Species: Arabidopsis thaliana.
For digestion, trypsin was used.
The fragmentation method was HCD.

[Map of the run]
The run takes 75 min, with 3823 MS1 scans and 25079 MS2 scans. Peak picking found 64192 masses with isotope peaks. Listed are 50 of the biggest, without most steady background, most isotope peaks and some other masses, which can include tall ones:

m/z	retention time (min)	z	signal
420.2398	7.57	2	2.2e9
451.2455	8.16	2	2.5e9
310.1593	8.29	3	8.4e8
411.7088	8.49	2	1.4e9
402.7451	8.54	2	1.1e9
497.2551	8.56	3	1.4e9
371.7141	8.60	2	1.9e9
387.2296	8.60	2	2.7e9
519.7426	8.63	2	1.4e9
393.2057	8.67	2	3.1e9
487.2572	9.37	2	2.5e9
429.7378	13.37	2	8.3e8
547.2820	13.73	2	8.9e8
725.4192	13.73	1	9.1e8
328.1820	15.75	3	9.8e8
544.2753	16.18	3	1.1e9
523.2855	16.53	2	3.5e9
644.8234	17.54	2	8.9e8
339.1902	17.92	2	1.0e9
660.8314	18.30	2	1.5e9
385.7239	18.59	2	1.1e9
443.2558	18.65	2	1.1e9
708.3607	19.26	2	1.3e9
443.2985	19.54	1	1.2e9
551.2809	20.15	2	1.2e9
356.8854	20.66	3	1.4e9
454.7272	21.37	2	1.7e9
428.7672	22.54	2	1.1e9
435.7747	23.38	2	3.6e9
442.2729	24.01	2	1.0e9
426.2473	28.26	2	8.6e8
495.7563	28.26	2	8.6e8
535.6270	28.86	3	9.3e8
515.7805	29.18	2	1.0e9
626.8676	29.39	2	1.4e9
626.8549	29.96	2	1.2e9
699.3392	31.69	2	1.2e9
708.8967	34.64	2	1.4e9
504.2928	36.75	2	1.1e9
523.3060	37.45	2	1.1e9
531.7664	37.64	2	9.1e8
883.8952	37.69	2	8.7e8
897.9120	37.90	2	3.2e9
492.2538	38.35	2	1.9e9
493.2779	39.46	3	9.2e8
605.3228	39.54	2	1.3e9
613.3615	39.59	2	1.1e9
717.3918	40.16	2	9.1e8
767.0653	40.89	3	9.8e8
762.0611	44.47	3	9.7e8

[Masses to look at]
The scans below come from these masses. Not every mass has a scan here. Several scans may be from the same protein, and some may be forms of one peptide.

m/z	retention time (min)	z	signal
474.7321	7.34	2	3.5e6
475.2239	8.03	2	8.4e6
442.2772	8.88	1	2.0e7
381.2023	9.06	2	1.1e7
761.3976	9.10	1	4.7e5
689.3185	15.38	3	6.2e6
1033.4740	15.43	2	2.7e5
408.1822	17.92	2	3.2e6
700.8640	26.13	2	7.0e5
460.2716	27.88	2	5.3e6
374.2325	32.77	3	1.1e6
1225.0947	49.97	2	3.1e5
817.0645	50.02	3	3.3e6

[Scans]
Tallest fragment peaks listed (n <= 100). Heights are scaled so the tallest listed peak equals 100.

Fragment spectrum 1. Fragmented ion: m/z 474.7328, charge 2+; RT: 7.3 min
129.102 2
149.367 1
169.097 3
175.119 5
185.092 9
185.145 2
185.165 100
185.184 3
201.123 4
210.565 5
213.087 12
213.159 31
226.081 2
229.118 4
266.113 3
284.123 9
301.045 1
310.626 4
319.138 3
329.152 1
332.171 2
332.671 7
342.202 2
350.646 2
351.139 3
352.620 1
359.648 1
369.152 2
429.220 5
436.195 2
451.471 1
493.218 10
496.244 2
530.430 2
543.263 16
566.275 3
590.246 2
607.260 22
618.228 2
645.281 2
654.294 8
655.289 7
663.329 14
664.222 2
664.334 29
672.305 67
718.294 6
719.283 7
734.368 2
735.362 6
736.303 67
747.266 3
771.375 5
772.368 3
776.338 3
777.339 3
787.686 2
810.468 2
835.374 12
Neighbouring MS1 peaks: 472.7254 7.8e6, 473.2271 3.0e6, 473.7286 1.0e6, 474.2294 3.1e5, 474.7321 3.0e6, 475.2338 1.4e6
Potential peptides:
1. LVENGNM[Oxidation]R - 99%
Protein: Protein HHL1, chloroplastic (HHL1, Q8LDL0)
Peak assignments:
m/z 175.119: y1
m/z 185.165: a2
m/z 201.123: internal-VE-CO
m/z 213.159: b2
m/z 229.118: internal-VE
m/z 342.202: b3
m/z 359.648: y6-H2O(2+)
m/z 429.220: y4-CH4SO
m/z 436.195: y3
m/z 493.218: y4
m/z 496.244: b5-NH3
m/z 543.263: y5-CH4SO
m/z 607.260: y5
m/z 672.305: y6-CH4SO
m/z 718.294: y6-H2O
m/z 719.283: y6-NH3
m/z 736.303: y6
m/z 771.375: y7-CH4SO
m/z 835.374: y7

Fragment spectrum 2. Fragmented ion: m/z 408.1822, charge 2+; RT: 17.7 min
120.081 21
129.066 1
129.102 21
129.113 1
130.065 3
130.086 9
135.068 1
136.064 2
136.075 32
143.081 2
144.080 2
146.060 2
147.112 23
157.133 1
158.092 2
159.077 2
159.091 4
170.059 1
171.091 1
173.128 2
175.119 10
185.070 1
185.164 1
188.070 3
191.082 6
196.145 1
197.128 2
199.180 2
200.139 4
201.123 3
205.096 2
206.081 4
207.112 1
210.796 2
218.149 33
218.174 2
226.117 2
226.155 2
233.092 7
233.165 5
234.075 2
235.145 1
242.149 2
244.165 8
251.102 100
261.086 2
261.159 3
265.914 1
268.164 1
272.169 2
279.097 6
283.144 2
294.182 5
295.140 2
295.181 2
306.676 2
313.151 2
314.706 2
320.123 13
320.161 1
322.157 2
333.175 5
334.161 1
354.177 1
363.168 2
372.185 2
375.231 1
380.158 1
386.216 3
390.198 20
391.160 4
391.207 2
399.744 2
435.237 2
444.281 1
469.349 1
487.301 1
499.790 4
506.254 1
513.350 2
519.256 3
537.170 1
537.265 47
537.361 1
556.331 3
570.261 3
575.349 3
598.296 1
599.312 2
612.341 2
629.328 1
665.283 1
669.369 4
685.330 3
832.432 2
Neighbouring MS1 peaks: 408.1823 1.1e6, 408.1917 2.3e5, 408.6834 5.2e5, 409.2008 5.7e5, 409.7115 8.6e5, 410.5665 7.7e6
Potential peptides:
1. DYFGDAK - 99%
Protein: Protein HHL1, chloroplastic (HHL1, Q8LDL0)
Peak assignments:
m/z 120.081: immonium F
m/z 129.102: y1-H2O
m/z 130.086: y1-NH3
m/z 136.075: immonium Y
m/z 147.112: y1
m/z 200.139: y2-H2O
m/z 201.123: y2-NH3
m/z 205.096: internal-FG
m/z 218.149: y2
m/z 251.102: a2
m/z 261.086: b2-H2O
m/z 279.097: b2
m/z 320.123: internal-FGD
m/z 333.175: y3
m/z 372.185: y4-H2O
m/z 390.198: y4
m/z 391.160: internal-FGDA
m/z 519.256: y5-H2O
m/z 537.265: y5

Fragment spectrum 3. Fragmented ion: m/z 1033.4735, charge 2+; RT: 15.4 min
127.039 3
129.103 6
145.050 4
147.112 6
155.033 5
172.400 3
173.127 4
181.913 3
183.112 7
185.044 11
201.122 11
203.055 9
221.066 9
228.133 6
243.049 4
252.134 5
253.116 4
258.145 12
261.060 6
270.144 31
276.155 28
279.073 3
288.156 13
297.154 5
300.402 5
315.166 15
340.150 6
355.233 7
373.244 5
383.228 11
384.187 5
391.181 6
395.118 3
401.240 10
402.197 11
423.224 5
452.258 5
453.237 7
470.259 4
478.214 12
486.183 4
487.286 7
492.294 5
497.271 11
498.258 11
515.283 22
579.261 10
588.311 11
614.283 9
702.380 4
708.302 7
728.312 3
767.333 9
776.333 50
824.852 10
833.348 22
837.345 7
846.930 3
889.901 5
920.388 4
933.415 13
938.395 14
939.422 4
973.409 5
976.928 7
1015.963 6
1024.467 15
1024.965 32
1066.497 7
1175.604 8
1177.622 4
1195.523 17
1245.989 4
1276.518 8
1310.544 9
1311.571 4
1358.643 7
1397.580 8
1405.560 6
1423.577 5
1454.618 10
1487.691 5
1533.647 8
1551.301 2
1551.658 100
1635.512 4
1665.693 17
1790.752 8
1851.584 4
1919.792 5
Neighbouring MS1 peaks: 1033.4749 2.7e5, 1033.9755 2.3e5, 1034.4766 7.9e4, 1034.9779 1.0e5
Potential peptides:
1. LSSLNPGSDEKTEETSDEK - 99%
Protein: Protein HHL1, chloroplastic (HHL1, Q8LDL0)
Peak assignments:
m/z 129.103: y1-H2O
m/z 147.112: y1
m/z 173.127: a2
m/z 183.112: b2-H2O
m/z 201.122: b2
m/z 228.133: internal-LN
m/z 258.145: y2-H2O
m/z 270.144: b3-H2O
m/z 276.155: y2
m/z 288.156: b3
m/z 297.154: internal-SLN-H2O
m/z 315.166: internal-SLN
m/z 373.244: a4
m/z 383.228: b4-H2O
m/z 391.181: y3
m/z 401.240: b4
m/z 402.197: internal-SSLN
m/z 478.214: y4
m/z 486.183: internal-PGSDE
m/z 487.286: a5
m/z 497.271: b5-H2O
m/z 498.258: b5-NH3
m/z 515.283: b5
m/z 579.261: y5
m/z 708.302: y6
m/z 767.333: y14-H2O(2+)
m/z 776.333: y14(2+)
m/z 824.852: y15-NH3(2+)
m/z 833.348: y15(2+)
m/z 837.345: y7
m/z 889.901: y16(2+)
m/z 920.388: y8-H2O
m/z 933.415: y17(2+)
m/z 938.395: y8
m/z 976.928: y18(2+)
m/z 1024.467: prec-H2O(2+)
m/z 1024.965: prec-NH3(2+)
m/z 1066.497: y9
m/z 1195.523: y10
m/z 1310.544: y11
m/z 1358.643: b13
m/z 1397.580: y12
m/z 1454.618: y13
m/z 1487.691: b14
m/z 1533.647: y14-H2O
m/z 1551.658: y14
m/z 1665.693: y15

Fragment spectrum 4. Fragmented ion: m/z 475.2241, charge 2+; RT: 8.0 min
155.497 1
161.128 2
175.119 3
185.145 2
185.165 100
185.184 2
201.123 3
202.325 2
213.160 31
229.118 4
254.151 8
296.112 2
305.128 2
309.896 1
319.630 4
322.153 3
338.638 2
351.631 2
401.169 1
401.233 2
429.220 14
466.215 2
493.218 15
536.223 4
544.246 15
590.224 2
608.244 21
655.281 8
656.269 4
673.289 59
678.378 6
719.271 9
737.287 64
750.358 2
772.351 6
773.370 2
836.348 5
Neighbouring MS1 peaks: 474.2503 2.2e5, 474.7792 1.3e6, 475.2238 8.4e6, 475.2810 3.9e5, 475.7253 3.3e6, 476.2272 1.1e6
Against scan 1, this peptide measures about 0.98 Da heavier. Recurring here: that scan's b2, y1 and y4. Shifted by that mass: that scan's y5 to 608.244, y6 to 737.287, y7 to 836.348.
Potential peptides:
1. LVEN[Deamidated]GNM[Oxidation]R - 99%
Protein: Protein HHL1, chloroplastic (HHL1, Q8LDL0)
Peak assignments:
m/z 175.119: y1
m/z 185.165: a2
m/z 201.123: internal-VE-CO
m/z 213.160: b2
m/z 229.118: internal-VE
m/z 296.112: y5-NH3(2+)
m/z 305.128: y2-NH3
m/z 322.153: y2
m/z 401.169: internal-VEN[Deamidated]G
m/z 429.220: y4-CH4SO
m/z 466.215: prec-H2O(2+)
m/z 493.218: y4
m/z 544.246: y5-CH4SO
m/z 608.244: y5
m/z 673.289: y6-CH4SO
m/z 719.271: y6-H2O
m/z 737.287: y6
m/z 772.351: y7-CH4SO
m/z 836.348: y7

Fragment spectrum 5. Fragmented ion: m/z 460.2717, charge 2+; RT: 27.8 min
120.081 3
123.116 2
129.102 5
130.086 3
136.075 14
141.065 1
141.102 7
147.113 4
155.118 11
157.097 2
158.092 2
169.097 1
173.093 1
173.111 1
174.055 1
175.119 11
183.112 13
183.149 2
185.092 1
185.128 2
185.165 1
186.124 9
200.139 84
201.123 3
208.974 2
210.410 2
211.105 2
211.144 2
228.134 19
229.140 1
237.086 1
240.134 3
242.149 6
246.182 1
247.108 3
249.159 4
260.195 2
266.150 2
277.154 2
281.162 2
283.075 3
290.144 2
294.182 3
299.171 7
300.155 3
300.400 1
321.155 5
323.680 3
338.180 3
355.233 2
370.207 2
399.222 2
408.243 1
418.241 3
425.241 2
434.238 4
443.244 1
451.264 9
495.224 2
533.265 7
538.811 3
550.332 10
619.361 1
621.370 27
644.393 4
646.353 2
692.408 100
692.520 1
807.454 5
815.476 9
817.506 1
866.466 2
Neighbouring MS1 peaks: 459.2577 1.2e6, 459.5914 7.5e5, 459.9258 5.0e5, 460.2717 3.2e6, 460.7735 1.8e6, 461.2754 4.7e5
Potential peptides:
1. NIAAVIYR - 99%
Protein: Protein HHL1, chloroplastic (HHL1, Q8LDL0)
Peak assignments:
m/z 136.075: immonium Y
m/z 158.092: y1-NH3
m/z 175.119: y1
m/z 185.128: internal-IA
m/z 200.139: a2
m/z 211.105: b2-NH3
m/z 228.134: b2
m/z 242.149: internal-AAV
m/z 249.159: internal-IY-CO
m/z 277.154: internal-IY
m/z 281.162: b3-H2O
m/z 299.171: b3
m/z 321.155: y2-NH3
m/z 338.180: y2
m/z 355.233: internal-IAAV
m/z 370.207: b4
m/z 434.238: y3-NH3
m/z 451.264: y3
m/z 550.332: y4
m/z 621.370: y5
m/z 692.408: y6

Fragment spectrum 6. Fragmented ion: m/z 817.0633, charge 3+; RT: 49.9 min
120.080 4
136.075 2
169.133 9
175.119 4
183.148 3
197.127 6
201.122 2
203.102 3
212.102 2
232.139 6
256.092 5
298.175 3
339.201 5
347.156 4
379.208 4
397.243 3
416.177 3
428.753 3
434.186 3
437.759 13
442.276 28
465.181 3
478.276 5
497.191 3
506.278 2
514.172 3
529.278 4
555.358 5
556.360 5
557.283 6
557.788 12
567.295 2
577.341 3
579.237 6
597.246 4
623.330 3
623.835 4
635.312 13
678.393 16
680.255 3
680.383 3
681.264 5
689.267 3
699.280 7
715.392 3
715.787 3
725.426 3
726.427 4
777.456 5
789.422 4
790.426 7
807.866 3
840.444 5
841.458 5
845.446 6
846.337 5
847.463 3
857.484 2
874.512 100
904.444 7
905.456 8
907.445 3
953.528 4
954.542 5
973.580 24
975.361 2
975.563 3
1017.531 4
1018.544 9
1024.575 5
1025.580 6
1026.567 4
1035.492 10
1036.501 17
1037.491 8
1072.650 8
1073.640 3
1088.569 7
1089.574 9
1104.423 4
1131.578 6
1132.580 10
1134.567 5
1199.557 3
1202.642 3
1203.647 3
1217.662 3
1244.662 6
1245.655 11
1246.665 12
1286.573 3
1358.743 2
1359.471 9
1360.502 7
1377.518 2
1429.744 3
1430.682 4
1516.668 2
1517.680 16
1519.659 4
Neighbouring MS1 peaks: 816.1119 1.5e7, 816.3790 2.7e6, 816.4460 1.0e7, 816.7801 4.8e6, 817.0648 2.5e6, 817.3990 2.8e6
Potential peptides:
1. LGM[Oxidation]M[Oxidation]SFFEEDGTVVPVTVVGFR - 99%
Protein: Large ribosomal subunit protein uL3c (RPL3A, Q9SKX4)
Peak assignments:
m/z 120.080: immonium F
m/z 175.119: y1
m/z 298.175: internal-PVT
m/z 379.208: y3
m/z 397.243: internal-TVVP
m/z 428.753: y8-H2O(2+)
m/z 437.759: y8(2+)
m/z 465.181: b4
m/z 478.276: y4
m/z 577.341: y5
m/z 678.393: y6
m/z 681.264: b6-H2O
m/z 699.280: b6
m/z 777.456: y7
m/z 846.337: b7
m/z 857.484: y8-NH3
m/z 874.512: y8
m/z 973.580: y9
m/z 1072.650: y10
m/z 1104.423: b9
m/z 1377.518: b12
Probable co-eluting peptide: RSVYEPLQTGLIAIDSM[Oxidation]IPIGR [z=3] - y2 232.139, y4 442.276, y5 555.358, b5 635.312, y7 789.422, b7 845.446, y9 1017.531, y10 1088.569, b10 1131.578, b11 1244.662

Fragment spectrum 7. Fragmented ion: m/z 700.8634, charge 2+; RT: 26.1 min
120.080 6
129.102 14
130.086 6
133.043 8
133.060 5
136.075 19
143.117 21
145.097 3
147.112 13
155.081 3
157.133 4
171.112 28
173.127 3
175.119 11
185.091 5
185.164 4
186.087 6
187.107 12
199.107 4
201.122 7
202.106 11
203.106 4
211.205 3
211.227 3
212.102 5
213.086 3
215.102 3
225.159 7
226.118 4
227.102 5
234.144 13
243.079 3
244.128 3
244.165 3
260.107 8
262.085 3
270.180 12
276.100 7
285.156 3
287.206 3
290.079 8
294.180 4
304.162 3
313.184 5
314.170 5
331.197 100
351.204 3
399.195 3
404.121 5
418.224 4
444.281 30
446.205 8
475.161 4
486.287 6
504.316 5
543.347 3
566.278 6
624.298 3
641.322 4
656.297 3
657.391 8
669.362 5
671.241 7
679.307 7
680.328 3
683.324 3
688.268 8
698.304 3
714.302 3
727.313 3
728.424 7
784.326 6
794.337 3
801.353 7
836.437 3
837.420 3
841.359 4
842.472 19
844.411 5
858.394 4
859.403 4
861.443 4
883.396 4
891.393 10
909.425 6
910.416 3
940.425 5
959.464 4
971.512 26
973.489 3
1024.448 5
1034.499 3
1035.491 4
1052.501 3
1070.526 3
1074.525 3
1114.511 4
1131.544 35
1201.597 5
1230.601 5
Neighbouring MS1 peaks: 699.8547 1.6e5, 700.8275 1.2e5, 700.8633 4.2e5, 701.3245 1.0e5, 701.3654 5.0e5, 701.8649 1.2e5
Potential peptides:
1. GLVC[Carbamidomethyl]ENANVLPSK - 99%
Protein: Outer envelope protein 80, chloroplastic (OEP80, Q9C5J8)
Peak assignments:
m/z 129.102: y1-H2O
m/z 130.086: y1-NH3
m/z 133.043: immonium C(cam)
m/z 143.117: a2
m/z 147.112: y1
m/z 171.112: b2
m/z 185.091: internal-PS
m/z 186.087: internal-NA
m/z 234.144: y2
m/z 260.107: internal-VC[Carbamidomethyl]
m/z 262.085: internal-C[Carbamidomethyl]E-CO
m/z 270.180: b3
m/z 285.156: internal-ANV
m/z 290.079: internal-C[Carbamidomethyl]E
m/z 313.184: y3-H2O
m/z 314.170: y3-NH3
m/z 331.197: y3
m/z 399.195: internal-NANV
m/z 404.121: internal-C[Carbamidomethyl]EN
m/z 444.281: y4
m/z 475.161: internal-C[Carbamidomethyl]ENA
m/z 543.347: y5
m/z 566.278: y10(2+)
m/z 657.391: y6
m/z 728.424: y7
m/z 842.472: y8
m/z 940.425: b9-NH3
m/z 971.512: y9
m/z 1070.526: b10
m/z 1114.511: y10-NH3
m/z 1131.544: y10
m/z 1230.601: y11

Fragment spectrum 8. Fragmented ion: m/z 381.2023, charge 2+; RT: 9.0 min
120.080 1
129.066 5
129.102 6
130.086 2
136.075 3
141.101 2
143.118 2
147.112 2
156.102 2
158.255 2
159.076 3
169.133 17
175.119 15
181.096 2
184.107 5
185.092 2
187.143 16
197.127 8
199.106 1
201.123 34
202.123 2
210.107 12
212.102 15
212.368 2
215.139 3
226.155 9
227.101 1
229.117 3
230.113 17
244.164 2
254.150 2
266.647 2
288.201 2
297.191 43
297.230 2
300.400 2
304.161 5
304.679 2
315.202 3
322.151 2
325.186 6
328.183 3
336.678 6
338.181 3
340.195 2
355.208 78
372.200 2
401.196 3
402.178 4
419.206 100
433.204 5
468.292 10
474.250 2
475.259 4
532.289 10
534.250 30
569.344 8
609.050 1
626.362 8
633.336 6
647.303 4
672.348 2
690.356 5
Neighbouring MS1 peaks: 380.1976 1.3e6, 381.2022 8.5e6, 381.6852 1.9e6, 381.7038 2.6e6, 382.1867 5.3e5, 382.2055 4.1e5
Potential peptides:
1. AGTIPM[Oxidation]R - 99%
Protein: Large ribosomal subunit protein uL3c (RPL3A, Q9SKX4)
Peak assignments:
m/z 129.066: b2
m/z 175.119: y1
m/z 212.102: b3-H2O
m/z 230.113: b3
m/z 266.647: y4(2+)
m/z 322.151: y2
m/z 325.186: b4-H2O
m/z 336.678: y6-H2O(2+)
m/z 355.208: y3-CH4SO
m/z 372.200: prec-H2O(2+)
m/z 401.196: y3-H2O
m/z 402.178: y3-NH3
m/z 419.206: y3
m/z 468.292: y4-CH4SO
m/z 532.289: y4
m/z 626.362: y6-CH4SO
m/z 633.336: y5
m/z 672.348: y6-H2O
m/z 690.356: y6

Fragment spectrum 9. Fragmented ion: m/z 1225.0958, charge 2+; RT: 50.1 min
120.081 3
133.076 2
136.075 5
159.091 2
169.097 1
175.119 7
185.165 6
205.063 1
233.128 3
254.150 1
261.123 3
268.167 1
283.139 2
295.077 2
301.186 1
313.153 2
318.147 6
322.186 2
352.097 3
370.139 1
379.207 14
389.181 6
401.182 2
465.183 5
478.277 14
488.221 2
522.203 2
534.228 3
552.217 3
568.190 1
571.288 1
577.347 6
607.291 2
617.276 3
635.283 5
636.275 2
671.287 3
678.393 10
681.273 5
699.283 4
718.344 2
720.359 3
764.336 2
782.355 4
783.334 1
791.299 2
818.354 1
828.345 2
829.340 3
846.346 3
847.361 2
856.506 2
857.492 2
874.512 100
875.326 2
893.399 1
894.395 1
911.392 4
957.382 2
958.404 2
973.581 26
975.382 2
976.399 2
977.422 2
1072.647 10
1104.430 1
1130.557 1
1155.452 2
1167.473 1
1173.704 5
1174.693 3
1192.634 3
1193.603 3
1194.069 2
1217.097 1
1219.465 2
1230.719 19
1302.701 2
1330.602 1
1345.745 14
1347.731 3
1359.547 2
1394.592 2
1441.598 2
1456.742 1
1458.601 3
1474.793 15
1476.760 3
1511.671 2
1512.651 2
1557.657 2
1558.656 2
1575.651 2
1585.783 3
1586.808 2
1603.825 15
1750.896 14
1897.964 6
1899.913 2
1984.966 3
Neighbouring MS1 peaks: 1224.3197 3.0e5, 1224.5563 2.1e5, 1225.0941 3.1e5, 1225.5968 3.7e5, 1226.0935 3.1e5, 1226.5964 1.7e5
The same neutral mass as scan 6, at another charge and at about the same time. Recurring here: scan 6's y1, y3, y4, y5, y6, y8, y9 and y10.
Potential peptides:
1. LGM[Oxidation]M[Oxidation]SFFEEDGTVVPVTVVGFR - 99%
Protein: Large ribosomal subunit protein uL3c (RPL3A, Q9SKX4)
Peak assignments:
m/z 120.081: immonium F
m/z 175.119: y1
m/z 205.063: internal-GM[Oxidation]
m/z 254.150: b3-CH4SO
m/z 295.077: internal-M[Oxidation]M[Oxidation]
m/z 318.147: b3
m/z 322.186: y2
m/z 352.097: internal-GM[Oxidation]M[Oxidation]
m/z 379.207: y3
m/z 401.182: b4-CH4SO
m/z 465.183: b4
m/z 478.277: y4
m/z 552.217: b5
m/z 577.347: y5
m/z 635.283: b6-CH4SO
m/z 671.287: a6
m/z 678.393: y6
m/z 681.273: b6-H2O
m/z 699.283: b6
m/z 782.355: b7-CH4SO
m/z 818.354: a7
m/z 828.345: b7-H2O
m/z 846.346: b7
m/z 856.506: y8-H2O
m/z 857.492: y8-NH3
m/z 874.512: y8
m/z 911.392: b8-CH4SO
m/z 957.382: b8-H2O
m/z 973.581: y9
m/z 975.382: b8
m/z 1072.647: y10
m/z 1104.430: b9
m/z 1173.704: y11
m/z 1219.465: b10
m/z 1230.719: y12
m/z 1345.745: y13
m/z 1458.601: b13-H2O
m/z 1474.793: y14
m/z 1511.671: b14-CH4SO
m/z 1557.657: b14-H2O
m/z 1558.656: b14-H2O isotope
m/z 1575.651: b14
m/z 1586.808: y15-NH3
m/z 1603.825: y15
m/z 1750.896: y16
m/z 1897.964: y17

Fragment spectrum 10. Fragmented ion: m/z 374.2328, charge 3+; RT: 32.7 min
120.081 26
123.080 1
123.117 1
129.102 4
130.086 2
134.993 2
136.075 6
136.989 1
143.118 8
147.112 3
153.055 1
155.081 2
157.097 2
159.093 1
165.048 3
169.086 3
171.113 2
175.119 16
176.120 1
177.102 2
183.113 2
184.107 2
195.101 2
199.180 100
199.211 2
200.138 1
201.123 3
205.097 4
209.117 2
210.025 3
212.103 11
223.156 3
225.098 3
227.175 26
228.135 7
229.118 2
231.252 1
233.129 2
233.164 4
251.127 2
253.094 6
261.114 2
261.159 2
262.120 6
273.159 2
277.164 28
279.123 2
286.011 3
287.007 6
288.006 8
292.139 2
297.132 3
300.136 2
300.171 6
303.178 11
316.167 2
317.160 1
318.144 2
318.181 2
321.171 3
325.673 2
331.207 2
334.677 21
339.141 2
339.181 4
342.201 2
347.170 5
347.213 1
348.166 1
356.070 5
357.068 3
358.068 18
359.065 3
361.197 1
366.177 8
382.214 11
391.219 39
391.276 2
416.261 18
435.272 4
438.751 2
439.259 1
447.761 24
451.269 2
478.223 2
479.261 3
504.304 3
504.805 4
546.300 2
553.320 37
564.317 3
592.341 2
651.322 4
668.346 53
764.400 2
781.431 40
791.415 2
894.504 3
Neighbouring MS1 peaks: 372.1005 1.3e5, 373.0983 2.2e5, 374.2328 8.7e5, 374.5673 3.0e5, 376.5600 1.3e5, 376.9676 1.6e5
Potential peptides:
1. LLILDHIQR - 99%
Protein: Chloroplastic import inner membrane translocase subunit HP30-2 (HP30-2, Q9FLT9)
Peak assignments:
m/z 175.119: y1
m/z 199.180: a2
m/z 201.123: internal-LD-CO
m/z 225.098: internal-DH-CO
m/z 227.175: b2
m/z 229.118: internal-LD
m/z 253.094: internal-DH
m/z 277.164: y4(2+)
m/z 303.178: y2
m/z 325.673: y5-H2O(2+)
m/z 334.677: y5(2+)
m/z 342.201: internal-ILD
m/z 366.177: internal-LDH
m/z 382.214: y6-H2O(2+)
m/z 391.219: y6(2+)
m/z 416.261: y3
m/z 438.751: y7-H2O(2+)
m/z 447.761: y7(2+)
m/z 479.261: internal-ILDH
m/z 504.304: y8(2+)
m/z 504.805: y8(2+) isotope
m/z 553.320: y4
m/z 651.322: y5-NH3
m/z 668.346: y5
m/z 764.400: y6-NH3
m/z 781.431: y6

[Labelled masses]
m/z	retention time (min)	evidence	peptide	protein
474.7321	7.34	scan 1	LVENGNM[Oxidation]R	HHL1
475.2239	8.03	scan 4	LVEN[Deamidated]GNM[Oxidation]R	HHL1
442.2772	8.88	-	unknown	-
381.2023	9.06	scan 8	AGTIPM[Oxidation]R	RPL3A
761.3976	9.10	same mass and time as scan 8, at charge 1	AGTIPM[Oxidation]R	RPL3A
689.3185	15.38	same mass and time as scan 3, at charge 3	LSSLNPGSDEKTEETSDEK	HHL1
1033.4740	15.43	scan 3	LSSLNPGSDEKTEETSDEK	HHL1
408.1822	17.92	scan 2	DYFGDAK	HHL1
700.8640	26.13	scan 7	GLVC[Carbamidomethyl]ENANVLPSK	OEP80
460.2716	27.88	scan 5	NIAAVIYR	HHL1
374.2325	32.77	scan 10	LLILDHIQR	HP30-2
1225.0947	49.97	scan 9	LGM[Oxidation]M[Oxidation]SFFEEDGTVVPVTVVGFR	RPL3A
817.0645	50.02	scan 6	LGM[Oxidation]M[Oxidation]SFFEEDGTVVPVTVVGFR	RPL3A

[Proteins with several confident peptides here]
- Scans 1, 2, 3, 4 and 5: 4 peptides of Protein HHL1, chloroplastic (HHL1, Q8LDL0). These scans cover residues 130-137, 165-172, 198-204 and 210-228 of its 231 residues.
- Scans 6, 8 and 9: 2 peptides of Large ribosomal subunit protein uL3c (RPL3A, Q9SKX4). These scans cover residues 63-84 and 126-132 of its 271 residues.